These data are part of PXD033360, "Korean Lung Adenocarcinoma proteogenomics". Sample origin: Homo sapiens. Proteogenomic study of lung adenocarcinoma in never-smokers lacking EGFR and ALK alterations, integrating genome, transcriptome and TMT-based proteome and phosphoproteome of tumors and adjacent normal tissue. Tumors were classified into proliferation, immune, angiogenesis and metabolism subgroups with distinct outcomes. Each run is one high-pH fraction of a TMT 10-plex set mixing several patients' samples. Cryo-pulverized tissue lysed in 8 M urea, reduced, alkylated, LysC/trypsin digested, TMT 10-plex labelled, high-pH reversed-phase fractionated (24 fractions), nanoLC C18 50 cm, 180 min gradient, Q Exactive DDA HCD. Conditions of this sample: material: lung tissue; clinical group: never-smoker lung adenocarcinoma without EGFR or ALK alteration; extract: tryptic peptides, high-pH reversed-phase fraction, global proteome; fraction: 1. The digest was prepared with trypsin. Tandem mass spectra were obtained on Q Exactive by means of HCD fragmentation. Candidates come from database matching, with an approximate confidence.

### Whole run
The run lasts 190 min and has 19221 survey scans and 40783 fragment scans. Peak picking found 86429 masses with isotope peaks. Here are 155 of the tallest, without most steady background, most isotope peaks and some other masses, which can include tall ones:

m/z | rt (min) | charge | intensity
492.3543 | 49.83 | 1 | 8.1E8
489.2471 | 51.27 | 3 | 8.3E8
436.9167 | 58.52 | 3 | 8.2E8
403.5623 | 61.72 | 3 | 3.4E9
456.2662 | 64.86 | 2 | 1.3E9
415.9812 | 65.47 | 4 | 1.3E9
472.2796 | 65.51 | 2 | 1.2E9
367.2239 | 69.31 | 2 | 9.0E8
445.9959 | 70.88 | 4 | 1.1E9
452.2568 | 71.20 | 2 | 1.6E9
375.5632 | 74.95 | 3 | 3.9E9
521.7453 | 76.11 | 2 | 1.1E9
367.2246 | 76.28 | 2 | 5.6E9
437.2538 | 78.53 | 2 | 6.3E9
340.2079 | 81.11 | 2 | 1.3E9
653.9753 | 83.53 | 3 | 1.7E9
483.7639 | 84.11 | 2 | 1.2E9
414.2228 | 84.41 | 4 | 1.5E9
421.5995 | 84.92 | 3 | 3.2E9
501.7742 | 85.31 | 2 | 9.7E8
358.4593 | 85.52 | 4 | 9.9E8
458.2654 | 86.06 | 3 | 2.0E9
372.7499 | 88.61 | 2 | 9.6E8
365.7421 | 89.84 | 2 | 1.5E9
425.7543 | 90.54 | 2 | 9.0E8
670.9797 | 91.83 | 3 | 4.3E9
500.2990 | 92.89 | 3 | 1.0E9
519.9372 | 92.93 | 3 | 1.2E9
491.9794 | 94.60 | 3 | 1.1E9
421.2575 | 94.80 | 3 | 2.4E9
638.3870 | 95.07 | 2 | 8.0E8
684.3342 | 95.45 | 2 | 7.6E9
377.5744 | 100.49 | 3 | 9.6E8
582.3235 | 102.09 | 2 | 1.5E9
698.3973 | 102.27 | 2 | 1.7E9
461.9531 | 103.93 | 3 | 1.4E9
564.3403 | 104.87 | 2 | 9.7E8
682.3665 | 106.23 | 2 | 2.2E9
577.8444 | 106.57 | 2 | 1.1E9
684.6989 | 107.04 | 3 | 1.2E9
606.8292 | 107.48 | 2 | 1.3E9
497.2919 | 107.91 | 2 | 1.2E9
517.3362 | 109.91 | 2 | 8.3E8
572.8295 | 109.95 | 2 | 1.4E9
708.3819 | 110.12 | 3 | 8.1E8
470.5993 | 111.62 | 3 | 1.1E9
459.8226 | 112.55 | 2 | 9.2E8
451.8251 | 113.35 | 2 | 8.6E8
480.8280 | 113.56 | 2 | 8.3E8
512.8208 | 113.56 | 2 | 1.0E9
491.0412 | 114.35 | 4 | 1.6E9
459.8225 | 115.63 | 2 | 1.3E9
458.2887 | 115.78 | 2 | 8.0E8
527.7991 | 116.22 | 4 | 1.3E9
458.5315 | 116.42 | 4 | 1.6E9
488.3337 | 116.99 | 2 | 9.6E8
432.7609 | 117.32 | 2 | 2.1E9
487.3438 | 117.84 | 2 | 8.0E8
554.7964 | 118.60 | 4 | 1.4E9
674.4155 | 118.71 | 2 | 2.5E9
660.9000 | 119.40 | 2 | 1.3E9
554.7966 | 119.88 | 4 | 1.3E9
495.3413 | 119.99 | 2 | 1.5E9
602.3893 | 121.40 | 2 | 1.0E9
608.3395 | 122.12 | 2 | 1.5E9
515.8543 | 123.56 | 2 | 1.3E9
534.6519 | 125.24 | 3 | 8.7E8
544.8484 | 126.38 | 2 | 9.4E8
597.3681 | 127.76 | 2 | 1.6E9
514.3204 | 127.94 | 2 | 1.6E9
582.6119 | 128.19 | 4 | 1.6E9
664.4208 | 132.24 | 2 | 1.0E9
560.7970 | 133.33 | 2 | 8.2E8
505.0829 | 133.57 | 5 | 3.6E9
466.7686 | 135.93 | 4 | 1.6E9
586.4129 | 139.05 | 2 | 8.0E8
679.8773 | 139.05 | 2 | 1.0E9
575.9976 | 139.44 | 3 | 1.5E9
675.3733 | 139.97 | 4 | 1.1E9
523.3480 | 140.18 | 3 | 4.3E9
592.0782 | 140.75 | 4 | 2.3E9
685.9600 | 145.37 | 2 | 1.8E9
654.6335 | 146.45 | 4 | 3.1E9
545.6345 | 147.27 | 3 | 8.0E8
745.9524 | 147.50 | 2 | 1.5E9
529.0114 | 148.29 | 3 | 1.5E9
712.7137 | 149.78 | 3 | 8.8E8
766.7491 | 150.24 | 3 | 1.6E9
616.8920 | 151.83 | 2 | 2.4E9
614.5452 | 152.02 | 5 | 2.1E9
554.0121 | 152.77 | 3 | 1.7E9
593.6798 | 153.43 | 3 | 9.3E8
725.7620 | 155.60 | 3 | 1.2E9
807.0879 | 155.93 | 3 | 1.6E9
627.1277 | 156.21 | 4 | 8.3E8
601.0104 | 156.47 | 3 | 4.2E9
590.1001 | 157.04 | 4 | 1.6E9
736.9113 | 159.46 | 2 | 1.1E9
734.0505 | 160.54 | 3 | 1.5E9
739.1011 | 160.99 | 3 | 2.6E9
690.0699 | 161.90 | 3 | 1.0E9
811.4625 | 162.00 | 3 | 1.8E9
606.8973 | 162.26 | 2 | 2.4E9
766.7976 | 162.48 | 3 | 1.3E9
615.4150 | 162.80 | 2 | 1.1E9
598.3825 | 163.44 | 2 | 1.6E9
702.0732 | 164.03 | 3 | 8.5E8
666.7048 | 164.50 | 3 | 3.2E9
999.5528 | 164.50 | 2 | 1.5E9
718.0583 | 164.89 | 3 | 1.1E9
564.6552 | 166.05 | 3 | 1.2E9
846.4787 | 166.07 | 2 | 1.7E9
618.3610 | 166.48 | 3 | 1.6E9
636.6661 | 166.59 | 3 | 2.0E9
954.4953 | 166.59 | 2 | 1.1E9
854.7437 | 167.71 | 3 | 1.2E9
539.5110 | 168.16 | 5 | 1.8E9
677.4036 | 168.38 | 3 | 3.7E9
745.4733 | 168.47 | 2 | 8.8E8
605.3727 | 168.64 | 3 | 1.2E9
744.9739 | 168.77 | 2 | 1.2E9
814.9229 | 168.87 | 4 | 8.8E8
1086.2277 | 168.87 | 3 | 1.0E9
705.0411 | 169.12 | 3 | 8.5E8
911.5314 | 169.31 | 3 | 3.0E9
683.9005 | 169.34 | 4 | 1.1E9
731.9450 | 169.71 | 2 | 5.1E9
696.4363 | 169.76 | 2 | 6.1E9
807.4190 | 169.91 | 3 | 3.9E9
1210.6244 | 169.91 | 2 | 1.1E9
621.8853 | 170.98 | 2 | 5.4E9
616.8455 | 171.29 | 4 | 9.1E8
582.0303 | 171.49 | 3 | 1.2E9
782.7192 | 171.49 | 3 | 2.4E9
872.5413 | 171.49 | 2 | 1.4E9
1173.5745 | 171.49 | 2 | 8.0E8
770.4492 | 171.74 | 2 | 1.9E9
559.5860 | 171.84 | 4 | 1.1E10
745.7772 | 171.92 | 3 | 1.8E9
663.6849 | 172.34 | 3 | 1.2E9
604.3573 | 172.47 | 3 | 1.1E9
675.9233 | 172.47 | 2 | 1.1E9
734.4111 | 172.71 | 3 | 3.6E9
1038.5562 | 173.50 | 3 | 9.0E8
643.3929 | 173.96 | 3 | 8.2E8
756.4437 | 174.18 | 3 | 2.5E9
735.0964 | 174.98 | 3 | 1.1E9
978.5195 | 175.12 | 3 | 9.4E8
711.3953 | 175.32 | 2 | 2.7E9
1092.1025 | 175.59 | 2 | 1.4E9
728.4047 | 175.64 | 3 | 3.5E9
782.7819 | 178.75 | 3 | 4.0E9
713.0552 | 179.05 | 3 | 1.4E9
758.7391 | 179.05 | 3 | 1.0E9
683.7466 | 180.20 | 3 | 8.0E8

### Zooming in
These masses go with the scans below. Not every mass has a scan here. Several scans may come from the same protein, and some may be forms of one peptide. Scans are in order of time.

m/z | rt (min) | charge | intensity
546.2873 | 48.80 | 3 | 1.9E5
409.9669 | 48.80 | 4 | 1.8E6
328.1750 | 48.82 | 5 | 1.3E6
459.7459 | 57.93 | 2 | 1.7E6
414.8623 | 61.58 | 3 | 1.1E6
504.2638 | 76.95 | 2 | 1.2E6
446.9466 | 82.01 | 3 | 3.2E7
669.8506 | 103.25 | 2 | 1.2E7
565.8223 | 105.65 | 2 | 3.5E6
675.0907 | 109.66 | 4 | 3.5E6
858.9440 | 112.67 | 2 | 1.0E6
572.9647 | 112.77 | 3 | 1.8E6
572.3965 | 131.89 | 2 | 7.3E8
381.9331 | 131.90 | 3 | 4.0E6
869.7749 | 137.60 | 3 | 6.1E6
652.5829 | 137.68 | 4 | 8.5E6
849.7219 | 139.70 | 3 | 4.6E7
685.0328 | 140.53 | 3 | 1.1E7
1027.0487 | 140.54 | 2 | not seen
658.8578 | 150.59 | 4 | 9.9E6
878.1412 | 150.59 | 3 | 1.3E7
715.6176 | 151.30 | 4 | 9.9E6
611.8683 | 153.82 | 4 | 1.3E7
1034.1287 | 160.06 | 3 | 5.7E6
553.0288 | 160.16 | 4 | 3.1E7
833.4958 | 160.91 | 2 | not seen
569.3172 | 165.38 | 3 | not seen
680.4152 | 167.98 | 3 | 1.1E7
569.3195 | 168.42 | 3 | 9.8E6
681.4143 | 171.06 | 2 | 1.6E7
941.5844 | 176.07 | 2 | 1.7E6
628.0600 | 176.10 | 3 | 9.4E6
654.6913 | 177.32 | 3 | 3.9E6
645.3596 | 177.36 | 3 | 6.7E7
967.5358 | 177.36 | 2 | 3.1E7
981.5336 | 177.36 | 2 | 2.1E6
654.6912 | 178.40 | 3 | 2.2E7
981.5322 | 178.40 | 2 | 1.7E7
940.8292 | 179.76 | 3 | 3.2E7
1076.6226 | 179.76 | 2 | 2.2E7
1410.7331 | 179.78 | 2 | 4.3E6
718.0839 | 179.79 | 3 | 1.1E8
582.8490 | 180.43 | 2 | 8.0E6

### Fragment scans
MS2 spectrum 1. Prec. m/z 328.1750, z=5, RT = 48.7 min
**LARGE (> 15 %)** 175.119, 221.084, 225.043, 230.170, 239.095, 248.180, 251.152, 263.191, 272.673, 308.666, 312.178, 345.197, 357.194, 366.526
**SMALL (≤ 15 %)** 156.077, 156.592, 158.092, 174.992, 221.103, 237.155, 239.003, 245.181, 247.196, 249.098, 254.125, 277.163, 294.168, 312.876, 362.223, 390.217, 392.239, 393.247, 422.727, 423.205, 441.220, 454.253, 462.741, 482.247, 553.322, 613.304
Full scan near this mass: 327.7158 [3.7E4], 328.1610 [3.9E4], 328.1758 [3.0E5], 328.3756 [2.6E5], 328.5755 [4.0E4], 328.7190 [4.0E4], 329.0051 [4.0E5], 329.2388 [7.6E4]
Fragment assignments: 156.592 (y2^2) | 158.092 (y1-17) | 175.119 (y1) | 230.170 (intact tag) | 251.152 (b2^2) | 294.168 (y2-18) | 308.666 (b3^2) | 312.178 (y2) | 345.197 (b1) | 357.194 (b4^2) | 366.526 (b7^3) | 423.205 (y3-18) | 441.220 (y3) | 462.741 (y7^2) | 482.247 (internal PNRN)
ID: (tmt)-DRDPNRNVEHR
P(correct): 99%

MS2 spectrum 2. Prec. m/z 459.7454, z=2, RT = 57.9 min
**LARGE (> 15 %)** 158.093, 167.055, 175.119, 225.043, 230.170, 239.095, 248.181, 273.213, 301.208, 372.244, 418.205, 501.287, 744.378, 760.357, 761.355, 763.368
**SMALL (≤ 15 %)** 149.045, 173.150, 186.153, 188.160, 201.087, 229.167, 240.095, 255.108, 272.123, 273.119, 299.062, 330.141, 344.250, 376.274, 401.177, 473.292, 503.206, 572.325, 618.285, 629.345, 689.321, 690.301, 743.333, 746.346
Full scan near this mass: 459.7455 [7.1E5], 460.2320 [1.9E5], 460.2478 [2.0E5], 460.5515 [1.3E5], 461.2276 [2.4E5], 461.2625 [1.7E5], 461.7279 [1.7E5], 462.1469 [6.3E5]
Fragment assignments: 158.093 (y1-17) | 175.119 (y1) | 201.087 (internal AE) | 230.170 (intact tag) | 272.123 (internal AEA) | 273.119 (y2-17) | 273.213 (a1) | 301.208 (b1) | 330.141 (y3-17) | 344.250 (a2) | 372.244 (b2) | 401.177 (y4-17) | 418.205 (y4) | 473.292 (a3) | 501.287 (b3) | 572.325 (b4) | 618.285 (y6) | 629.345 (b5) | 744.378 (b6)
ID: (tmt)-AAEAGDR
P(correct): 99%

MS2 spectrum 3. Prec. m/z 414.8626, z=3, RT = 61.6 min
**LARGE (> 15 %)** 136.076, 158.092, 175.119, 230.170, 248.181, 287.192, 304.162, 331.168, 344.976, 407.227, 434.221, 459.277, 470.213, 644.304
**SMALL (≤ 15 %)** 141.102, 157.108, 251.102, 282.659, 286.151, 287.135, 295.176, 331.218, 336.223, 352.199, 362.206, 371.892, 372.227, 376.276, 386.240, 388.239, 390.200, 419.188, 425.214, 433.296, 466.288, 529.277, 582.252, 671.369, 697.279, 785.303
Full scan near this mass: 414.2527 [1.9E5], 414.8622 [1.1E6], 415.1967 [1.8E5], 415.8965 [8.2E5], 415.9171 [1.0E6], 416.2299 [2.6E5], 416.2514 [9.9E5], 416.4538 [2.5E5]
Fragment assignments: 136.076 (imm Y) | 157.108 (y1-18) | 158.092 (y1-17) | 175.119 (y1) | 230.170 (intact tag) | 286.151 (y2-18) | 287.135 (y2-17) | 304.162 (y2) | 331.168 (b3^2) | 362.206 (a1) | 390.200 (b1) | 419.188 (y3) | 470.213 (b5^2) | 529.277 (b2-17) | 582.252 (y4) | 644.304 (b3-17) | 697.279 (y5)
ID: (tmt)-C(cam)RDYDER
P(correct): 99%

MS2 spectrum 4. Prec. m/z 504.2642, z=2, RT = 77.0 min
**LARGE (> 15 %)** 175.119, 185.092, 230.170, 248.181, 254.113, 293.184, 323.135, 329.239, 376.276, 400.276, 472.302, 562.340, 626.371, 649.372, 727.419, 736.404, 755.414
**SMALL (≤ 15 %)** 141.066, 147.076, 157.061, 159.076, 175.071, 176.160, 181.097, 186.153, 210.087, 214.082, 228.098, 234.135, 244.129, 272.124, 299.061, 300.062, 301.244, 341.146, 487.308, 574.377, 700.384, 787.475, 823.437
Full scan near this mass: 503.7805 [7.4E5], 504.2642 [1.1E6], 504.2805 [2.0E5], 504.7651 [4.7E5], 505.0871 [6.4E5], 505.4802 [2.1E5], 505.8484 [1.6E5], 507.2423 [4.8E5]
Fragment assignments: 141.066 (internal AS-18) | 147.076 (internal SS-28) | 157.061 (internal SS-18) | 159.076 (internal AS) | 175.071 (internal SS) | 185.092 (b2) | 230.170 (intact tag) | 244.129 (a3) | 254.113 (b3-18) | 272.124 (b3) | 341.146 (b4-18) | 376.276 (y1) | 487.308 (y2-18) | 562.340 (y3) | 649.372 (y4) | 736.404 (y5) | 823.437 (y6)
ID: (ac)-AASSSGEK(tmt)
P(correct): 99%

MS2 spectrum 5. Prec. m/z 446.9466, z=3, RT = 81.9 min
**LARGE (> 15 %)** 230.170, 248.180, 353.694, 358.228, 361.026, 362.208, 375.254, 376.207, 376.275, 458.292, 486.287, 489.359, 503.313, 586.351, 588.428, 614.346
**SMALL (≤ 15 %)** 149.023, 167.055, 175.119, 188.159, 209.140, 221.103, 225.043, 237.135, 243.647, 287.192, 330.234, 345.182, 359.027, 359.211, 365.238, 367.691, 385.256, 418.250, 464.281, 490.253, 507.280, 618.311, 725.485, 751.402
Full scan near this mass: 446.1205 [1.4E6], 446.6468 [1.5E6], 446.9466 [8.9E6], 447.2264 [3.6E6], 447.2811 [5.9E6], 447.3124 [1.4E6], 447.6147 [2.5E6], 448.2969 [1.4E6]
Fragment assignments: 209.140 (internal HV-28) | 230.170 (intact tag) | 237.135 (internal HV) | 287.192 (b1) | 330.234 (a2) | 358.228 (b2) | 367.691 (b5-17^2) | 376.207 (b5^2) | 376.275 (y1) | 458.292 (a3) | 486.287 (b3) | 489.359 (y2) | 586.351 (a4) | 588.428 (y3) | 614.346 (b4) | 725.485 (y4) | 751.402 (b5)
ID: (tmt)-GAQQHVLK(tmt)
P(correct): 99%

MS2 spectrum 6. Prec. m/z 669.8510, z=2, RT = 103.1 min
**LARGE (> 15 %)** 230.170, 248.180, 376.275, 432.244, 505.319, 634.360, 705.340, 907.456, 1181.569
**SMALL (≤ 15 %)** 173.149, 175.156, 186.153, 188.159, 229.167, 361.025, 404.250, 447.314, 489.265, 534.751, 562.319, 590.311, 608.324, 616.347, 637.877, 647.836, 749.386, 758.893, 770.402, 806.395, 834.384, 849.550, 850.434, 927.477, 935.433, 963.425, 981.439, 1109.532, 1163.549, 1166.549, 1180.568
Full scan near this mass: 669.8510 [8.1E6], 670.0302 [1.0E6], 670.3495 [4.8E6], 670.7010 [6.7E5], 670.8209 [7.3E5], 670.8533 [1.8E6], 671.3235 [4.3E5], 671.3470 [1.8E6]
Fragment assignments: 230.170 (intact tag) | 376.275 (y1) | 404.250 (a1) | 432.244 (b1) | 489.265 (b2) | 505.319 (y2) | 562.319 (a3) | 590.311 (b3) | 616.347 (y3-18) | 634.360 (y3) | 705.340 (b4) | 749.386 (y4) | 834.384 (b5) | 850.434 (y5) | 907.456 (y6) | 935.433 (a6) | 963.425 (b6)
ID: (tmt)-W(ox)GTDEEK(tmt)
P(correct): 90%

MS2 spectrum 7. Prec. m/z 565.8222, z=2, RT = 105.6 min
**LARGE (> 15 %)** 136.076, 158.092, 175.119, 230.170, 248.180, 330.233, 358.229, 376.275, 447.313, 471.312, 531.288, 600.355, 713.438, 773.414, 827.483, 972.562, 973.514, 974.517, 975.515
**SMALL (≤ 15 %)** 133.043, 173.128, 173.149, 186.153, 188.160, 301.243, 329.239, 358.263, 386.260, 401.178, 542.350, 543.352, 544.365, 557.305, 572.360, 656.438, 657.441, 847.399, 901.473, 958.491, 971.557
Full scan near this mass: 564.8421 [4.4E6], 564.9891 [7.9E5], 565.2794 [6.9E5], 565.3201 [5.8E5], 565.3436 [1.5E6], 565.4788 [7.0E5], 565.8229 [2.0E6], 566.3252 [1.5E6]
Fragment assignments: 158.092 (y1-17) | 175.119 (y1) | 230.170 (intact tag) | 330.233 (a1) | 358.229 (b1) | 401.178 (y3-17) | 471.312 (b2) | 531.288 (y4) | 557.305 (parent-17^2) | 572.360 (a3) | 600.355 (b3) | 713.438 (b4) | 773.414 (y6) | 827.483 (b5)
ID: (tmt)-QLELNER
P(correct): 99%

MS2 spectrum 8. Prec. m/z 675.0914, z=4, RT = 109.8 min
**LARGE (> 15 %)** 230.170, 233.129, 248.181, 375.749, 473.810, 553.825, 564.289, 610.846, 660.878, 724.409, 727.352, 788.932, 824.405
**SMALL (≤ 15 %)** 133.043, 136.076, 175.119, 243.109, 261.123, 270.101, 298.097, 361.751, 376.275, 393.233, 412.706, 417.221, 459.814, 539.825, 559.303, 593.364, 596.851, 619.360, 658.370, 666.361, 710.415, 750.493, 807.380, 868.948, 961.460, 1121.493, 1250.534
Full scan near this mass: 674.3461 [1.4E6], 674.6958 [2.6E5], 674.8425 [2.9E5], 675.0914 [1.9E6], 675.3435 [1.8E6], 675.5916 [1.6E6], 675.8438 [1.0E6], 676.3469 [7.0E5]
Fragment assignments: 133.043 (imm C(cam)) | 136.076 (imm Y) | 175.119 (y1) | 230.170 (intact tag) | 233.129 (internal PY-28) | 243.109 (internal NQ) | 261.123 (internal PY) | 270.101 (internal C(cam)H-28) | 298.097 (internal C(cam)H) | 375.749 (b2^2) | 393.233 (b1) | 412.706 (y6^2) | 417.221 (y3) | 473.810 (b4^2) | 553.825 (b5^2) | 564.289 (y4) | 610.846 (b6^2) | 666.361 (b7-17^2) | 724.409 (b8^2) | 727.352 (y5) | 750.493 (b2) | 788.932 (b9^2) | 807.380 (y6-17) | 824.405 (y6) | 868.948 (b10^2) | 961.460 (y7) | 1121.493 (y8) | 1250.534 (y9)
ID: (tmt)-YK(tmt)PVC(cam)NQVEC(cam)HPYFNQR
P(correct): 99%

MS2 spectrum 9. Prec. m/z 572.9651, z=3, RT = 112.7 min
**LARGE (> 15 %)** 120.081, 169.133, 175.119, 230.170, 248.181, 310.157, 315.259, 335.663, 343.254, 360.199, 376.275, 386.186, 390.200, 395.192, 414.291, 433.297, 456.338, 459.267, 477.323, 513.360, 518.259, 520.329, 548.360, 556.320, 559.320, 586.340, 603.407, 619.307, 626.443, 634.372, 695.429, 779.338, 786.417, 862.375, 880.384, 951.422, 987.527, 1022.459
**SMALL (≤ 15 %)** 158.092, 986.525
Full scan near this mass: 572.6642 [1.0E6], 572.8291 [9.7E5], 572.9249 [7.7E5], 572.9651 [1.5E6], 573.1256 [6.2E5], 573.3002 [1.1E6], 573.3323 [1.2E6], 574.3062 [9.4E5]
Fragment assignments: 120.081 (imm F) | 230.170 (intact tag) | 376.275 (y1) | 390.200 (b1) | 477.323 (y2) | 518.259 (b2) | 548.360 (y3) | 619.307 (b3) | 695.429 (y4) | 779.338 (b4) | 862.375 (b5-18) | 880.384 (b5) | 951.422 (b6) | 1022.459 (b7)
ID: (tmt)-C(cam)QTC(cam)TAAFATK(tmt)
P(correct): 99%

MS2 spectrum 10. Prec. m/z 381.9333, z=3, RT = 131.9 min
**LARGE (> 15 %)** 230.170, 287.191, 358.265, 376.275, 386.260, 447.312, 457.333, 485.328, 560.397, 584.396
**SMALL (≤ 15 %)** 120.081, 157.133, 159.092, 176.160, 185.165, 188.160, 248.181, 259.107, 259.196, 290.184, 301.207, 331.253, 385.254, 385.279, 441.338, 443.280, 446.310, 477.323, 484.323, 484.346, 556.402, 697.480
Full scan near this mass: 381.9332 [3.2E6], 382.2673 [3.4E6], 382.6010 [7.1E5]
Fragment assignments: 230.170 (intact tag) | 259.196 (a1) | 287.191 (b1) | 358.265 (a2) | 376.275 (y1) | 386.260 (b2) | 447.312 (y2) | 457.333 (a3) | 485.328 (b3) | 556.402 (a4) | 560.397 (y3) | 584.396 (b4) | 697.480 (b5)
ID: (tmt)-GVVVLAK(tmt)
P(correct): 99%

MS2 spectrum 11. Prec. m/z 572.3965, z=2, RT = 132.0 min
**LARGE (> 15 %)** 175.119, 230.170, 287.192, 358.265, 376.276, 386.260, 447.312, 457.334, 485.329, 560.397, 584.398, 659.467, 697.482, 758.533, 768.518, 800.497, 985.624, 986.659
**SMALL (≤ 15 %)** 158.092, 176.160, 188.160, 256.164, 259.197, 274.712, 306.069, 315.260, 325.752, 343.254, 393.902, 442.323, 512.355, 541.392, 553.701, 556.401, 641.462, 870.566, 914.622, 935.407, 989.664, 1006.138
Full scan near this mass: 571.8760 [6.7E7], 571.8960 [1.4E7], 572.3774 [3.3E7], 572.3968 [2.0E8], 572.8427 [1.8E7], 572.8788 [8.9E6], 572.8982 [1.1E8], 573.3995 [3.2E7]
Same neutral mass as scan 10, in a different charge state and at about the same time. The peaks in common include scan 10's b1, b2, b3, b4, b5, y1, y2 and y3.
Fragment assignments: 230.170 (intact tag) | 259.197 (a1) | 287.192 (b1) | 358.265 (a2) | 376.276 (y1) | 386.260 (b2) | 447.312 (y2) | 457.334 (a3) | 485.329 (b3) | 556.401 (a4) | 560.397 (y3) | 584.398 (b4) | 659.467 (y4) | 697.482 (b5) | 758.533 (y5) | 768.518 (b6)
ID: (tmt)-GVVVLAK(tmt)
P(correct): 99%

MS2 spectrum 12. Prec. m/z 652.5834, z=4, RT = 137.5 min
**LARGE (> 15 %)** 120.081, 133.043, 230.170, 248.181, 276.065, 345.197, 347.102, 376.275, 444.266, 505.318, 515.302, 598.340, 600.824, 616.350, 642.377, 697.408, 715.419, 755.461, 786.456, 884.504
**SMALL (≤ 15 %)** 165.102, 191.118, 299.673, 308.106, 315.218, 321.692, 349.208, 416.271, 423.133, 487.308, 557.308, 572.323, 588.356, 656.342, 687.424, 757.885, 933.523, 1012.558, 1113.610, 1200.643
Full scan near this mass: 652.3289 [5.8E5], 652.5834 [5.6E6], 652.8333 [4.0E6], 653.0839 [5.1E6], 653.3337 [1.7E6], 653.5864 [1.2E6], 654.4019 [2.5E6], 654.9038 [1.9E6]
Fragment assignments: 120.081 (imm F) | 133.043 (imm C(cam)) | 230.170 (intact tag) | 276.065 (internal C(cam)D) | 308.106 (internal FC(cam)) | 321.692 (y3^2) | 345.197 (b1) | 347.102 (internal C(cam)DA) | 376.275 (y1) | 416.271 (a2) | 423.133 (internal FC(cam)D) | 444.266 (b2) | 487.308 (a3) | 505.318 (y2) | 515.302 (b3) | 557.308 (y7^2) | 588.356 (a4) | 598.340 (b4-18) | 600.824 (y8^2) | 616.350 (b4) | 642.377 (y3) | 656.342 (y9-17^2) | 687.424 (a5) | 697.408 (b5-18) | 715.419 (b5) | 755.461 (y4) | 757.885 (y11^2) | 786.456 (b6) | 884.504 (y5) | 933.523 (b7) | 1012.558 (y6) | 1113.610 (y7) | 1200.643 (y8)
ID: (tmt)-DVATVAFC(cam)DAQSTQEIHEK(tmt)
P(correct): 99%

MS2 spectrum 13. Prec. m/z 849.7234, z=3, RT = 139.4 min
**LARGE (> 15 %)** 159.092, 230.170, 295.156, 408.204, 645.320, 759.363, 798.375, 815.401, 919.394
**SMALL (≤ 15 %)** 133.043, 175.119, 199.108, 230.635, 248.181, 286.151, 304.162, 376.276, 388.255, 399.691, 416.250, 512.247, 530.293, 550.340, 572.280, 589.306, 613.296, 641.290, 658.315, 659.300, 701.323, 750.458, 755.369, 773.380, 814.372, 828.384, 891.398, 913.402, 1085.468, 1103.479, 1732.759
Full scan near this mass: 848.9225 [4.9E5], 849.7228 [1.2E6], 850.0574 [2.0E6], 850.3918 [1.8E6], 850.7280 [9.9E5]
Fragment assignments: 133.043 (imm C(cam)) | 159.092 (imm W) | 175.119 (y1) | 230.170 (intact tag) | 230.635 (y3^2) | 286.151 (y2-18) | 295.156 (y4^2) | 304.162 (y2) | 388.255 (a1) | 399.691 (y6-17^2) | 408.204 (y6^2) | 416.250 (b1) | 512.247 (internal PEER) | 530.293 (b2) | 572.280 (y4-17) | 589.306 (y4) | 641.290 (internal PEERE) | 645.320 (b3) | 701.323 (y5-17) | 759.363 (b4) | 798.375 (y6-17) | 815.401 (y6) | 891.398 (a5) | 913.402 (y7-17) | 919.394 (b5) | 1085.468 (b7-18) | 1103.479 (b7) | 1732.759 (b12)
ID: (tmt)-WNDNC(cam)PSWNTIDPEERER
P(correct): 99%

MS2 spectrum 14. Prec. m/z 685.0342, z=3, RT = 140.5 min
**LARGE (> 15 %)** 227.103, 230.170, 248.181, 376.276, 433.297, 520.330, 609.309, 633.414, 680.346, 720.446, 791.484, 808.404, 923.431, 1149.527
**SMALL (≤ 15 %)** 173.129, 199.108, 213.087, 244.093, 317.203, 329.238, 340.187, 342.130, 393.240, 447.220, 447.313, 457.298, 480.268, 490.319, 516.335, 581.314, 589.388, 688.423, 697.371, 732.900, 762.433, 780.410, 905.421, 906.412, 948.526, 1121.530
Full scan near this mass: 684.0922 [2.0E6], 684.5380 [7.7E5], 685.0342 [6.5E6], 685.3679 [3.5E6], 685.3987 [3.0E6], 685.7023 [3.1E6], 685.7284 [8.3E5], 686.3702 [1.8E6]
Fragment assignments: 199.108 (internal PE-28) | 213.087 (internal DP) | 227.103 (internal PE) | 230.170 (intact tag) | 244.093 (internal QD) | 317.203 (b1) | 340.187 (internal PEI) | 342.130 (internal DPE) | 376.276 (y1) | 433.297 (y2) | 480.268 (b2) | 520.330 (y3) | 581.314 (a3) | 609.309 (b3) | 633.414 (y4) | 680.346 (b4) | 720.446 (y5) | 780.410 (a5) | 791.484 (y6) | 808.404 (b5) | 905.421 (b6-18) | 906.412 (b6-17) | 923.431 (b6) | 1121.530 (a8) | 1149.527 (b8)
ID: (tmt)-SYEAQDPEIASLSGK(tmt)
P(correct): 99%

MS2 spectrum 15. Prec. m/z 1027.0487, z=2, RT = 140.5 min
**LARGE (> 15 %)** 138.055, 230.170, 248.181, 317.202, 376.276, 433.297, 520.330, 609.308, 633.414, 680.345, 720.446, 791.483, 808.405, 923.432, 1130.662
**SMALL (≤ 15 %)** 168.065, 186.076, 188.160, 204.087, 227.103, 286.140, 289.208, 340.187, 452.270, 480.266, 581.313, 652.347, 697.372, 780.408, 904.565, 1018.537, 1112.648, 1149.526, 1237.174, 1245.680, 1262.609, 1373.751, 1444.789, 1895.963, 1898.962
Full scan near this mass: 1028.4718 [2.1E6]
Same neutral mass as scan 14, at another charge and at about the same time. Recurring here: scan 14's b6, b8, y1, y2, y3, y4, y5 and y6.
Fragment assignments: 227.103 (internal PE) | 230.170 (intact tag) | 289.208 (a1) | 317.202 (b1) | 340.187 (internal PEI) | 376.276 (y1) | 433.297 (y2) | 452.270 (a2) | 480.266 (b2) | 520.330 (y3) | 581.313 (a3) | 609.308 (b3) | 633.414 (y4) | 652.347 (a4) | 680.345 (b4) | 720.446 (y5) | 780.408 (a5) | 791.483 (y6) | 808.405 (b5) | 904.565 (y7) | 923.432 (b6) | 1018.537 (parent-17^2) | 1112.648 (y9-18) | 1130.662 (y9) | 1149.526 (b8) | 1245.680 (y10) | 1262.609 (b9) | 1373.751 (y11) | 1444.789 (y12)
ID: (tmt)-SYEAQDPEIASLSGK(tmt)
P(correct): 99%

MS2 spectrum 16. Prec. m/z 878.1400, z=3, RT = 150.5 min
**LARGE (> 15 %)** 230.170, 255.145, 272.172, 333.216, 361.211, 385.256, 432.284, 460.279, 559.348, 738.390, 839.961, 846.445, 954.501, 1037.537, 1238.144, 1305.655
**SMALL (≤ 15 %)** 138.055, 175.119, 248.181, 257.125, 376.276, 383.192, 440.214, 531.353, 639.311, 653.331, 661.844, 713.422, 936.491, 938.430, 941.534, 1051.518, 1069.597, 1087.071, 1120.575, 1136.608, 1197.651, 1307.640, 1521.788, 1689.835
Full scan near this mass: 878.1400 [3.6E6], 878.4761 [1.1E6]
Fragment assignments: 175.119 (y1) | 230.170 (intact tag) | 255.145 (y2-17) | 257.125 (internal QQ) | 272.172 (y2) | 333.216 (a1) | 361.211 (b1) | 383.192 (internal PGLD) | 385.256 (y3) | 432.284 (a2) | 440.214 (internal PGLDG) | 460.279 (b2) | 531.353 (a3) | 559.348 (b3) | 653.331 (y11-17^2) | 661.844 (y11^2) | 713.422 (b5) | 839.961 (b14^2) | 846.445 (y15^2) | 936.491 (y8-18) | 941.534 (b7) | 954.501 (y8) | 1037.537 (y19^2) | 1051.518 (y9-18) | 1069.597 (b9) | 1087.071 (y20^2) | 1136.608 (y21^2) | 1197.651 (b10) | 1305.655 (y11-17)
ID: (tmt)-MVVPGLDGAQIPRDPSQQELPR
P(correct): 99%

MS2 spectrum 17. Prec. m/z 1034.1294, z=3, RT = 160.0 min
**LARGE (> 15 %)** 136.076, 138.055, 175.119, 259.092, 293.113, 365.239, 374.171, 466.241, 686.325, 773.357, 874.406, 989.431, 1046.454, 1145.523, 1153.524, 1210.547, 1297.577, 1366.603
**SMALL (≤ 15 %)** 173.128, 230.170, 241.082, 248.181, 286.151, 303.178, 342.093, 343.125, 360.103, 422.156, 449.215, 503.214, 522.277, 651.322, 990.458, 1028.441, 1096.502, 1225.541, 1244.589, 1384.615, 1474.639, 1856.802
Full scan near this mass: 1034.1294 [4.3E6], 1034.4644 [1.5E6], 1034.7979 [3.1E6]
Fragment assignments: 136.076 (imm Y) | 175.119 (y1) | 230.170 (intact tag) | 241.082 (internal EE-18) | 259.092 (internal EE) | 286.151 (y2-17) | 293.113 (internal YE) | 303.178 (y2) | 342.093 (internal EDD-18) | 360.103 (internal EDD) | 422.156 (internal YEE) | 449.215 (y3-17) | 466.241 (y3) | 686.325 (y5) | 773.357 (y6) | 874.406 (y7) | 989.431 (y8) | 990.458 (b6) | 1046.454 (y9) | 1145.523 (y10) | 1153.524 (b7) | 1210.547 (b8) | 1244.589 (y11) | 1297.577 (b9) | 1366.603 (b10-18) | 1384.615 (b10) | 1474.639 (y13) | 1856.802 (b14)
ID: (tmt)-Q(-nh3)VYEEEYGSSLEDDVVGDTSGYYQR
P(correct): 70%

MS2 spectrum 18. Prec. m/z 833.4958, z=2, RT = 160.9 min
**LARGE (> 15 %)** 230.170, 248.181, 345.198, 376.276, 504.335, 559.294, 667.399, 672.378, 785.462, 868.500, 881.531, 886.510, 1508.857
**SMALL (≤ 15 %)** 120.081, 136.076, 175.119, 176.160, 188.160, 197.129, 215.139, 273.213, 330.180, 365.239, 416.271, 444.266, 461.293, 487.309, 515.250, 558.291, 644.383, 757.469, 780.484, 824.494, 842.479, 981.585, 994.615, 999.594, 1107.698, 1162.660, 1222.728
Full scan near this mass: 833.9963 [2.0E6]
Fragment assignments: 136.076 (imm Y) | 197.129 (internal IT-18) | 215.139 (internal IT) | 230.170 (intact tag) | 345.198 (b1) | 376.276 (y1) | 416.271 (a2) | 444.266 (b2) | 487.309 (y2-17) | 504.335 (y2) | 559.294 (b3) | 644.383 (a4) | 667.399 (y3) | 672.378 (b4) | 757.469 (a5) | 780.484 (y4) | 785.462 (b5) | 824.494 (parent-18^2) | 868.500 (b6-18) | 881.531 (y5) | 886.510 (b6) | 981.585 (b7-18) | 994.615 (y6) | 999.594 (b7) | 1107.698 (y7) | 1162.660 (b8) | 1222.728 (y8)
ID: (tmt)-DVDIITLYQK(tmt)
P(correct): 99%

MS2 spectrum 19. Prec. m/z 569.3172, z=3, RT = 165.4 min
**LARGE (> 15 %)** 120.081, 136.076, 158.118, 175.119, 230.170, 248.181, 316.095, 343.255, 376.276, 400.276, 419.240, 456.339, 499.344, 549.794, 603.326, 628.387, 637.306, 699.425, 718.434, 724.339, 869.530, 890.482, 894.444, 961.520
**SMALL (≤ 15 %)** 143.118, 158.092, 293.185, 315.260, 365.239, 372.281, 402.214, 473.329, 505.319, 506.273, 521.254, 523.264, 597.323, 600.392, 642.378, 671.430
Fragment assignments: 120.081 (imm F) | 158.092 (y1-17) | 175.119 (y1) | 230.170 (intact tag) | 372.281 (a2) | 400.276 (b2) | 499.344 (b3) | 523.264 (y4) | 600.392 (a4) | 628.387 (b4) | 637.306 (y5) | 671.430 (a5) | 699.425 (b5) | 724.339 (y6) | 869.530 (b7) | 894.444 (y8)
ID: (tmt)-GLVQ(deam)ALGLSNFNSR
P(correct): 99%

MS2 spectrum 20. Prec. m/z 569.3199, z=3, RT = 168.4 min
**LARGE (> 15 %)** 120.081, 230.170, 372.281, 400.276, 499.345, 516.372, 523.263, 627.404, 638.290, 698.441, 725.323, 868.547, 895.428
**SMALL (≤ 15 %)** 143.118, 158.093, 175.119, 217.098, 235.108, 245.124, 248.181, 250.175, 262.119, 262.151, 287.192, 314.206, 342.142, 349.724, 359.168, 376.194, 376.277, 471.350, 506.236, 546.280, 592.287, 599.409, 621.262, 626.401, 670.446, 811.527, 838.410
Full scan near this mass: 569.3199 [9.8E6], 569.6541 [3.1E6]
The same precursor as scan 19, but 3 min later. A modification may sit on another residue here, which would move the fragments between the two sites. Recurring here: that scan's b2, b3, y1 and y4.
Fragment assignments: 120.081 (imm F) | 158.093 (y1-17) | 175.119 (y1) | 230.170 (intact tag) | 245.124 (y2-17) | 262.119 (internal FN) | 262.151 (y2) | 287.192 (b1) | 359.168 (y3-17) | 372.281 (a2) | 376.194 (y3) | 400.276 (b2) | 471.350 (a3) | 499.345 (b3) | 506.236 (y4-17) | 523.263 (y4) | 599.409 (a4) | 621.262 (y5-17) | 627.404 (b4) | 638.290 (y5) | 670.446 (a5) | 698.441 (b5) | 725.323 (y6) | 811.527 (b6) | 838.410 (y7) | 868.547 (b7) | 895.428 (y8)
ID: (tmt)-GLVQALGLSN(deam)FNSR
P(correct): 99%

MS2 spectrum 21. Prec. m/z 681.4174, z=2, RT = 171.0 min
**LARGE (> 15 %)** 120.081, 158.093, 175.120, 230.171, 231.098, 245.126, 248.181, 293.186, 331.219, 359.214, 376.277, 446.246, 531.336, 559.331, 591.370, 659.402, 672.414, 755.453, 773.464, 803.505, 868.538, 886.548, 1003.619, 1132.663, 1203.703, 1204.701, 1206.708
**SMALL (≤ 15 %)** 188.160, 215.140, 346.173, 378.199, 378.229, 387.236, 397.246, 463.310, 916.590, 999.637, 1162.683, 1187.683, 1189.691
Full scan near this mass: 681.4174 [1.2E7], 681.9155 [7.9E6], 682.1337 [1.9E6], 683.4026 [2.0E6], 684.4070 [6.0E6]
Fragment assignments: 158.093 (y1-17) | 175.120 (y1) | 215.140 (internal LT) | 230.171 (intact tag) | 245.126 (y2-17) | 331.219 (a1) | 346.173 (y3-17) | 359.214 (b1) | 446.246 (b2) | 531.336 (a3) | 559.331 (b3) | 672.414 (b4) | 755.453 (b5-18) | 773.464 (b5) | 803.505 (y7) | 868.538 (b6-18) | 886.548 (b6) | 916.590 (y8) | 999.637 (b7) | 1003.619 (y9)
ID: (tmt)-ESILTLLTSR
P(correct): 90%

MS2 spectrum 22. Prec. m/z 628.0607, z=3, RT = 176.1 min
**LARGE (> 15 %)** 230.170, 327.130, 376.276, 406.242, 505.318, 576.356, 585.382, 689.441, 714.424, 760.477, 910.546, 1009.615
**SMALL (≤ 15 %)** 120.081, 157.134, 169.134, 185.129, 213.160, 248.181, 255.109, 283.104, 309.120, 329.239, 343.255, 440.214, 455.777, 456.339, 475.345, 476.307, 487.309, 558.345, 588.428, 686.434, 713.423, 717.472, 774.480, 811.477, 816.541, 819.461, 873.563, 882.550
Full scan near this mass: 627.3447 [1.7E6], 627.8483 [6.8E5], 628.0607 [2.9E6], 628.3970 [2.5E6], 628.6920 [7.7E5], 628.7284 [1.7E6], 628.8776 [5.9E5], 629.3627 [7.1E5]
Fragment assignments: 157.134 (internal LA-28) | 185.129 (internal LA) | 213.160 (internal VL) | 230.170 (intact tag) | 343.255 (b1) | 376.276 (y1) | 456.339 (b2) | 487.309 (y2-18) | 505.318 (y2) | 558.345 (y3-18) | 576.356 (y3) | 585.382 (b3) | 686.434 (a4) | 689.441 (y4) | 714.424 (b4) | 760.477 (y5) | 811.477 (b5) | 873.563 (y6) | 882.550 (a6) | 910.546 (b6) | 1009.615 (b7)
ID: (tmt)-LLEEPVVLALAEK(tmt)
P(correct): 99%

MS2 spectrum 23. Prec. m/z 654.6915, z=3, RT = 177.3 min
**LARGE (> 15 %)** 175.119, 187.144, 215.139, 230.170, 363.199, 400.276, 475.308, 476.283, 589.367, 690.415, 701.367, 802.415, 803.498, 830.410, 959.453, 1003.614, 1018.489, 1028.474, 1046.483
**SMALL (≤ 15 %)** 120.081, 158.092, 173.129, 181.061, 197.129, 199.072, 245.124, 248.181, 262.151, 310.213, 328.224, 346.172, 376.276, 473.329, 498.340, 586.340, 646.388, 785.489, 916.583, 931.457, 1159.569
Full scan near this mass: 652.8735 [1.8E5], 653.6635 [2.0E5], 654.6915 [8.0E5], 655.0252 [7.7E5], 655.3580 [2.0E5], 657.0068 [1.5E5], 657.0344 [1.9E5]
Against scan 21, the neutral mass is about 600.23 Da heavier. The peaks in common include scan 21's y1, y7, y8 and y9. Moved by the same mass: that scan's b1 to 959.453 (b7 here), b2 to 1046.483 (b8 here), b3 to 1159.569 (b9 here).
Fragment assignments: 158.092 (y1-17) | 175.119 (y1) | 187.144 (internal LT-28) | 197.129 (internal LT-18) | 215.139 (internal LT) | 230.170 (intact tag) | 245.124 (y2-17) | 262.151 (y2) | 310.213 (internal ILT-18) | 328.224 (internal ILT) | 346.172 (y3-17) | 363.199 (y3) | 400.276 (b2) | 476.283 (y4) | 586.340 (b4) | 589.367 (y5) | 690.415 (y6) | 701.367 (b5) | 785.489 (y7-18) | 802.415 (a6) | 803.498 (y7) | 830.410 (b6) | 916.583 (y8) | 931.457 (a7) | 959.453 (b7) | 1003.614 (y9) | 1018.489 (a8) | 1028.474 (b8-18) | 1046.483 (b8) | 1159.569 (b9)
ID: (tmt)-GLGT(fo)DEESILTLLTSR
P(correct): 90%

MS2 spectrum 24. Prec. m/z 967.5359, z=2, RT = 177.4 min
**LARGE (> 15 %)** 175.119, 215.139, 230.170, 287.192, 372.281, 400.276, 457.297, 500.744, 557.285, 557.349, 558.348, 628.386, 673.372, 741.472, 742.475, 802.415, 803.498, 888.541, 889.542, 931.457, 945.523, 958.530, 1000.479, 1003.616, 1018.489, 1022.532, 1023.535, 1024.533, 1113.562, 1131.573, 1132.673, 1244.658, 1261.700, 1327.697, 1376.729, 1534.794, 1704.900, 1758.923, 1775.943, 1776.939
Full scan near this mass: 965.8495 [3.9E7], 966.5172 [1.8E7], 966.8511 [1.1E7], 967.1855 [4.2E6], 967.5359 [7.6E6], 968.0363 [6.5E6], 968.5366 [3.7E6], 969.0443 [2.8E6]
Compared with scan 23, this peptide measures about 28.00 Da lighter. Shared peaks include that scan's b2, y1, y7 and y9. Shifted by that mass: that scan's b4 to 558.348, b5 to 673.372, b6 to 802.415, b7 to 931.457, b8 to 1018.489.
Fragment assignments: 175.119 (y1) | 215.139 (internal LT) | 230.170 (intact tag) | 287.192 (b1) | 372.281 (a2) | 400.276 (b2) | 457.297 (b3) | 558.348 (b4) | 673.372 (b5) | 802.415 (b6) | 803.498 (y7) | 931.457 (b7) | 958.530 (parent-18^2) | 1000.479 (b8-18) | 1003.616 (y9) | 1018.489 (b8) | 1113.562 (b9-18) | 1131.573 (b9) | 1244.658 (b10) | 1261.700 (y11) | 1327.697 (b11-18) | 1376.729 (y12) | 1534.794 (y14)
ID: (tmt)-GLGTDEESILTLLTSR
P(correct): 99%

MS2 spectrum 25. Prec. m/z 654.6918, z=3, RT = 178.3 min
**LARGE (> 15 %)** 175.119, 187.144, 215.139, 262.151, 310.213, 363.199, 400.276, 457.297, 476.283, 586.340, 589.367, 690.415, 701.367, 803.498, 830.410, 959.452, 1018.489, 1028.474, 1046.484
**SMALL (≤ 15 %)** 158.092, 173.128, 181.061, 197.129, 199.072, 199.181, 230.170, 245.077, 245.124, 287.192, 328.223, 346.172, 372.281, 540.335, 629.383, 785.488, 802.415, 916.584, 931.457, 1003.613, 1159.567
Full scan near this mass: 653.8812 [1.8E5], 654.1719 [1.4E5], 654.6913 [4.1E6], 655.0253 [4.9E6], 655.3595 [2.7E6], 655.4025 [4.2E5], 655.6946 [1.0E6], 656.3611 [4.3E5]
The same precursor as scan 23. Recurring here: that scan's y2, y3, y4, y5, y6, y7, y8 and y9.
Fragment assignments: 158.092 (y1-17) | 175.119 (y1) | 187.144 (internal LT-28) | 197.129 (internal LT-18) | 215.139 (internal LT) | 230.170 (intact tag) | 245.077 (internal T(fo)D) | 245.124 (y2-17) | 262.151 (y2) | 287.192 (b1) | 310.213 (internal ILT-18) | 328.223 (internal ILT) | 346.172 (y3-17) | 363.199 (y3) | 372.281 (a2) | 400.276 (b2) | 457.297 (b3) | 476.283 (y4) | 586.340 (b4) | 589.367 (y5) | 690.415 (y6) | 701.367 (b5) | 785.488 (y7-18) | 802.415 (a6) | 803.498 (y7) | 830.410 (b6) | 916.584 (y8) | 931.457 (a7) | 959.452 (b7) | 1003.613 (y9) | 1018.489 (a8) | 1028.474 (b8-18) | 1046.484 (b8) | 1159.567 (b9)
ID: (tmt)-GLGT(fo)DEESILTLLTSR
P(correct): 90%

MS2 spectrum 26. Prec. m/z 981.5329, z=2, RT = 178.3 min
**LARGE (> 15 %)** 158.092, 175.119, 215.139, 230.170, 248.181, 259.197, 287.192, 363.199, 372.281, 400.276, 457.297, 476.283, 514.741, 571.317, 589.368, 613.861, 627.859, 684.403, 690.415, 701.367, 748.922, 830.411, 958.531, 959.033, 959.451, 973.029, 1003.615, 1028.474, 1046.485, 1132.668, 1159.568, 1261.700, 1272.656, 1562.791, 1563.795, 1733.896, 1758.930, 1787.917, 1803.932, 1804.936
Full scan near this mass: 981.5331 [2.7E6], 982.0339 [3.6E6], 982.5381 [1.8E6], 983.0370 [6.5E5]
The same neutral mass as scan 23, in a different charge state. Recurring here: scan 23's b8, b9, y1, y3, y4, y5, y6 and y9.
Fragment assignments: 158.092 (y1-17) | 175.119 (y1) | 215.139 (internal LT) | 230.170 (intact tag) | 259.197 (a1) | 287.192 (b1) | 363.199 (y3) | 372.281 (a2) | 400.276 (b2) | 457.297 (b3) | 476.283 (y4) | 589.368 (y5) | 690.415 (y6) | 701.367 (b5) | 830.411 (b6) | 959.451 (b7) | 973.029 (parent-17^2) | 1003.615 (y9) | 1028.474 (b8-18) | 1046.485 (b8) | 1132.668 (y10) | 1159.568 (b9) | 1261.700 (y11) | 1272.656 (b10) | 1562.791 (y14) | 1563.795 (y14+i)
ID: (tmt)-GLGT(fo)DEESILTLLTSR
P(correct): 90%

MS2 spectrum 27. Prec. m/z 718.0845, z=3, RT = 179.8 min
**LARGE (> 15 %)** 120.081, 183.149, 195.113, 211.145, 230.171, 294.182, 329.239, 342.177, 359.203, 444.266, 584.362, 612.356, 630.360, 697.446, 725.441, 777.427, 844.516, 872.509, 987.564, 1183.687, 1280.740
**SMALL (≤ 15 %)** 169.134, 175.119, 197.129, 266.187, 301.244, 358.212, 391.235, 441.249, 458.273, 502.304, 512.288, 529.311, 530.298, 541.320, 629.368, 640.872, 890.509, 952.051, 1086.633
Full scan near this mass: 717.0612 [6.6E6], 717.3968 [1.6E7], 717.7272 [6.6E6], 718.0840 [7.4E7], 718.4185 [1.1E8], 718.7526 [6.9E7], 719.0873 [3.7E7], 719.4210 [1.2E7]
Fragment assignments: 120.081 (imm F) | 169.134 (internal PV-28) | 175.119 (y1) | 183.149 (internal PL-28) | 195.113 (internal PP) | 197.129 (internal PV) | 211.145 (internal PL) | 230.171 (intact tag) | 294.182 (internal PPV) | 301.244 (a1) | 329.239 (b1) | 342.177 (y3-17) | 358.212 (internal LFP) | 359.203 (y3) | 391.235 (internal PPVP) | 441.249 (y4-17) | 444.266 (b2) | 458.273 (y4) | 512.288 (y5-17) | 529.311 (y5) | 530.298 (internal PLFTA) | 541.320 (b3) | 584.362 (a4) | 612.356 (b4) | 629.368 (internal PLFTAV) | 630.360 (y6) | 640.872 (y12^2) | 697.446 (a5) | 725.441 (b5) | 777.427 (y7) | 844.516 (a6) | 872.509 (b6) | 890.509 (y8) | 987.564 (y9) | 1086.633 (y10) | 1183.687 (y11) | 1280.740 (y12)
ID: (tmt)-VDPALFPPVPLFTAVPSR
P(correct): 99%

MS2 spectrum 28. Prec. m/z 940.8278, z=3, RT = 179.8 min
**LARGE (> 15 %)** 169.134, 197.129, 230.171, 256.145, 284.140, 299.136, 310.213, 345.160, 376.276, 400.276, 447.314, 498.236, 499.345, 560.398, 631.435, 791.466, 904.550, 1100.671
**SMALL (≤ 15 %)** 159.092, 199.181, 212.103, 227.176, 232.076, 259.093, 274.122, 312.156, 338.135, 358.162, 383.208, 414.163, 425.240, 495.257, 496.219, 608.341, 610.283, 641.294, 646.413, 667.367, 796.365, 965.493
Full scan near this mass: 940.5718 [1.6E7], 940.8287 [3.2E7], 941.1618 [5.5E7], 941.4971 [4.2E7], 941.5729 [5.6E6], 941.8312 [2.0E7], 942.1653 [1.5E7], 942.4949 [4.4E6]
Fragment assignments: 159.092 (imm W) | 169.134 (internal PV-28) | 197.129 (internal PV) | 199.181 (internal LL-28) | 212.103 (internal PN) | 227.176 (internal LL) | 230.171 (intact tag) | 232.076 (internal C(cam)A) | 256.145 (internal PW-28) | 259.093 (b2) | 274.122 (internal LC(cam)) | 284.140 (internal PW) | 299.136 (internal PNS) | 310.213 (internal PVL) | 312.156 (internal VDP) | 338.135 (b3-18) | 345.160 (internal LC(cam)A) | 358.162 (internal LED) | 376.276 (y1) | 383.208 (internal PWV) | 414.163 (internal DPNS) | 425.240 (internal DPVL) | 447.314 (y2) | 495.257 (internal PNSPV) | 498.236 (internal PWVD) | 560.398 (y3) | 608.341 (internal PNSPVL) | 631.435 (y4) | 641.294 (b5) | 667.367 (internal PVLLED) | 791.466 (y5) | 904.550 (y6) | 1100.671 (y8)
ID: EEPWVDPNSPVLLEDPVLC(cam)ALAK(tmt)
P(correct): 90%

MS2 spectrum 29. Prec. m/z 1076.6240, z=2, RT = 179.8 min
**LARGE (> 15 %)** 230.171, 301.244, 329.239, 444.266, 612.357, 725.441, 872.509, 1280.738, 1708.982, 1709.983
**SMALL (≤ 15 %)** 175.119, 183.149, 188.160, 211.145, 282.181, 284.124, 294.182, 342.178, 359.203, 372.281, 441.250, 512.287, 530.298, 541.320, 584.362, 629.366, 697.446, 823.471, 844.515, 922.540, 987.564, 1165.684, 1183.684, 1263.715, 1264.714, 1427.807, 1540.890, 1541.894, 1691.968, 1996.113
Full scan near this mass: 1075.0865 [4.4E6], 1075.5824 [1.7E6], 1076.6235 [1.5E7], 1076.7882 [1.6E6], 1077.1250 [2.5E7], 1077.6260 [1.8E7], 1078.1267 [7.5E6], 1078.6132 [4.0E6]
The same neutral mass as scan 27, in a different charge state and at about the same time. Recurring here: scan 27's b4, b5, b6, y1, y3, y9, y11 and y12.
Fragment assignments: 175.119 (y1) | 183.149 (internal PL-28) | 211.145 (internal PL) | 230.171 (intact tag) | 282.181 (internal PAL) | 284.124 (internal DPA) | 294.182 (internal PPV) | 301.244 (a1) | 329.239 (b1) | 342.178 (y3-17) | 359.203 (y3) | 441.250 (y4-17) | 444.266 (b2) | 512.287 (y5-17) | 530.298 (internal PLFTA) | 541.320 (b3) | 584.362 (a4) | 612.357 (b4) | 629.366 (internal PLFTAV) | 697.446 (a5) | 725.441 (b5) | 844.515 (a6) | 872.509 (b6) | 987.564 (y9) | 1165.684 (b9) | 1183.684 (y11) | 1263.715 (y12-17) | 1264.714 (y12-17+i) | 1280.738 (y12) | 1427.807 (y13) | 1540.890 (y14) | 1541.894 (y14+i) | 1691.968 (y16-17) | 1708.982 (y16) | 1709.983 (y16+i)
ID: (tmt)-VDPALFPPVPLFTAVPSR
P(correct): 99%

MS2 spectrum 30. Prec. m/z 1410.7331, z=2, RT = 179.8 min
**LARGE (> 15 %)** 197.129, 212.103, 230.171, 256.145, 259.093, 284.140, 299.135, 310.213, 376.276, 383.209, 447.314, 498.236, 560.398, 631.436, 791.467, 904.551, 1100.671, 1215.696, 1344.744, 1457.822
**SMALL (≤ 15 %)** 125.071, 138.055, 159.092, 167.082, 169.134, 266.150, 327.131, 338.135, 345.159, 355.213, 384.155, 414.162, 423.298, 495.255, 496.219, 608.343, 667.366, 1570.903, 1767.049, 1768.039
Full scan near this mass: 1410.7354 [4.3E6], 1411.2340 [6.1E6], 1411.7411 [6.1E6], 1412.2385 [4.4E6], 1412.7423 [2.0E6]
Same neutral mass as scan 28, at another charge and at about the same time. Shared peaks include that scan's b2, y1, y2, y3, y4, y5, y6 and y8.
Fragment assignments: 159.092 (imm W) | 169.134 (internal PV-28) | 197.129 (internal PV) | 212.103 (internal PN) | 230.171 (intact tag) | 256.145 (internal PW-28) | 259.093 (b2) | 284.140 (internal PW) | 299.135 (internal PNS) | 310.213 (internal PVL) | 327.131 (internal DPN) | 338.135 (b3-18) | 345.159 (internal LC(cam)A) | 376.276 (y1) | 383.209 (internal PWV) | 414.162 (internal DPNS) | 423.298 (internal PVLL) | 447.314 (y2) | 495.255 (internal PNSPV) | 498.236 (internal PWVD) | 560.398 (y3) | 608.343 (internal PNSPVL) | 631.436 (y4) | 667.366 (internal PVLLED) | 791.467 (y5) | 904.551 (y6) | 1100.671 (y8) | 1215.696 (y9) | 1344.744 (y10) | 1457.822 (y11) | 1570.903 (y12)
ID: EEPWVDPNSPVLLEDPVLC(cam)ALAK(tmt)
P(correct): 99%

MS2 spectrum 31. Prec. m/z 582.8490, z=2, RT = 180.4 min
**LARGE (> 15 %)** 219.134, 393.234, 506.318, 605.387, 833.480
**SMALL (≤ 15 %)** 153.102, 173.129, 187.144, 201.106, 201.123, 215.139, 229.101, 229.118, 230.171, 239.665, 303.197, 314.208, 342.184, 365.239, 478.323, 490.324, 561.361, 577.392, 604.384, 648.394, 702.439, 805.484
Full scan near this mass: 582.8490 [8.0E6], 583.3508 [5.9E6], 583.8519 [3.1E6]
Fragment assignments: 187.144 (internal LT-28) | 201.106 (internal PM-28) | 201.123 (y2-18) | 215.139 (internal LT) | 219.134 (y2) | 229.101 (internal PM) | 230.171 (intact tag) | 314.208 (y3-18) | 342.184 (internal PML) | 365.239 (a1) | 393.234 (b1) | 478.323 (a2) | 506.318 (b2) | 577.392 (a3) | 605.387 (b3) | 702.439 (b4) | 805.484 (a5) | 833.480 (b5)
ID: (tmt)-YIVPMLTV
P(correct): 99%

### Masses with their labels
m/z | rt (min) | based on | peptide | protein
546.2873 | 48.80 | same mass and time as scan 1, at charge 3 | (tmt)-DRDPNRNVEHR | RBM27
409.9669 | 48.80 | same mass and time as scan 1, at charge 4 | (tmt)-DRDPNRNVEHR | RBM27
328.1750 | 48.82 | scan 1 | (tmt)-DRDPNRNVEHR | RBM27
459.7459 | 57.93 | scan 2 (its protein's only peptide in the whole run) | (tmt)-AAEAGDR | EEF2K (rests on one peptide)
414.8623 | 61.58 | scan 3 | (tmt)-C(cam)RDYDER | RBM27
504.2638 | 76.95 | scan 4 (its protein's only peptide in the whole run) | (ac)-AASSSGEK(tmt) | MED4 (rests on one peptide)
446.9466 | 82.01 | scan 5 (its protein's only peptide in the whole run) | (tmt)-GAQQHVLK(tmt) | RASA1 (rests on one peptide)
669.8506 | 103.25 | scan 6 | (tmt)-W(ox)GTDEEK(tmt) | ANXA5
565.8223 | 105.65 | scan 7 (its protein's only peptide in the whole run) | (tmt)-QLELNER | VEGFA (rests on one peptide)
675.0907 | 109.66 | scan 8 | (tmt)-YK(tmt)PVC(cam)NQVEC(cam)HPYFNQR | AKR1C1 (or a close relative)
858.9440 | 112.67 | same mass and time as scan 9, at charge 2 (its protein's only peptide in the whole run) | (tmt)-C(cam)QTC(cam)TAAFATK(tmt) | VEZF1 (rests on one peptide)
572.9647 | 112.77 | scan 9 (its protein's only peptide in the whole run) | (tmt)-C(cam)QTC(cam)TAAFATK(tmt) | VEZF1 (rests on one peptide)
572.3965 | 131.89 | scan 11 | (tmt)-GVVVLAK(tmt) | AKR1C1 (or a close relative)
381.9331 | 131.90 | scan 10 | (tmt)-GVVVLAK(tmt) | AKR1C1 (or a close relative)
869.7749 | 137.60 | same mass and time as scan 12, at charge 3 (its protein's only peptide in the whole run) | (tmt)-DVATVAFC(cam)DAQSTQEIHEK(tmt) | CTBP1 (rests on one peptide)
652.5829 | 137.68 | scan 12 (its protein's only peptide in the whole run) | (tmt)-DVATVAFC(cam)DAQSTQEIHEK(tmt) | CTBP1 (rests on one peptide)
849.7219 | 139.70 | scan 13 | (tmt)-WNDNC(cam)PSWNTIDPEERER | CAPN2
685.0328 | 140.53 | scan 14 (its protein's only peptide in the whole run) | (tmt)-SYEAQDPEIASLSGK(tmt) | C12orf57 (rests on one peptide)
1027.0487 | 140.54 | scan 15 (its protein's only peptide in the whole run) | (tmt)-SYEAQDPEIASLSGK(tmt) | C12orf57 (rests on one peptide)
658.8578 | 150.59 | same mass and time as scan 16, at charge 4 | (tmt)-MVVPGLDGAQIPRDPSQQELPR | FASN
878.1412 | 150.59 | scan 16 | (tmt)-MVVPGLDGAQIPRDPSQQELPR | FASN
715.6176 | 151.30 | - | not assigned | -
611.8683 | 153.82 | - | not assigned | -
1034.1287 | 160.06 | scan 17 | (tmt)-Q(-nh3)VYEEEYGSSLEDDVVGDTSGYYQR (uncertain) | ANXA5, if the peptide is right
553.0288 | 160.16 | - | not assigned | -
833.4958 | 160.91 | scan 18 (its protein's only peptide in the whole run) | (tmt)-DVDIITLYQK(tmt) | UGT1A6 (rests on one peptide)
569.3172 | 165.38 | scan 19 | (tmt)-GLVQ(deam)ALGLSNFNSR | AKR1A1
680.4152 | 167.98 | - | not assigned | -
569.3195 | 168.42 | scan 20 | (tmt)-GLVQALGLSN(deam)FNSR | AKR1A1
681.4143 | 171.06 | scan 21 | (tmt)-ESILTLLTSR | ANXA5
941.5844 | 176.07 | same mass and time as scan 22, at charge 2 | (tmt)-LLEEPVVLALAEK(tmt) | AKR1A1
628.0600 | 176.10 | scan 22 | (tmt)-LLEEPVVLALAEK(tmt) | AKR1A1
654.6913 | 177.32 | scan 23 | (tmt)-GLGT(fo)DEESILTLLTSR | ANXA5
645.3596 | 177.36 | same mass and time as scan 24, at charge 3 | (tmt)-GLGTDEESILTLLTSR | ANXA5
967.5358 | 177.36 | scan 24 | (tmt)-GLGTDEESILTLLTSR | ANXA5
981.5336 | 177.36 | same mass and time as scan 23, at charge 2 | (tmt)-GLGT(fo)DEESILTLLTSR | ANXA5
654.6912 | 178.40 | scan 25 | (tmt)-GLGT(fo)DEESILTLLTSR | ANXA5
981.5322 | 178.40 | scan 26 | (tmt)-GLGT(fo)DEESILTLLTSR | ANXA5
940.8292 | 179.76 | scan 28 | EEPWVDPNSPVLLEDPVLC(cam)ALAK(tmt) | AKR1C1 (or a close relative)
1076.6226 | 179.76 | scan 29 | (tmt)-VDPALFPPVPLFTAVPSR | MOGS
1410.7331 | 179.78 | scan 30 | EEPWVDPNSPVLLEDPVLC(cam)ALAK(tmt) | AKR1C1 (or a close relative)
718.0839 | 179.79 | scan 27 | (tmt)-VDPALFPPVPLFTAVPSR | MOGS
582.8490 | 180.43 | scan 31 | (tmt)-YIVPMLTV | AKR1A1

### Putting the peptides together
- Scans 1 and 3: 2 peptides of RNA-binding protein 27 (RBM27, Q9P2N5). These scans cover residues 189-199 and 279-285 of its 1060 residues.
- Scans 6, 21, 23, 24, 25 and 26: 3 peptides of Annexin A5 (ANXA5, P08758). These scans cover residues 30-45 and 187-193 of its 320 residues. Scan 17 may belong here too.
- Scans 8, 10, 11, 28 and 30: 3 peptides of Aldo-keto reductase family 1 member C1 (AKR1C1, Q04828). These scans cover residues 184-200, 224-246 and 264-270 of its 323 residues. Each could also come from a close relative.
- Scans 19, 20, 22 and 31: 3 peptides of Aldo-keto reductase family 1 member A1 (AKR1A1, P14550). These scans cover residues 154-167, 228-240 and 298-305 of its 325 residues.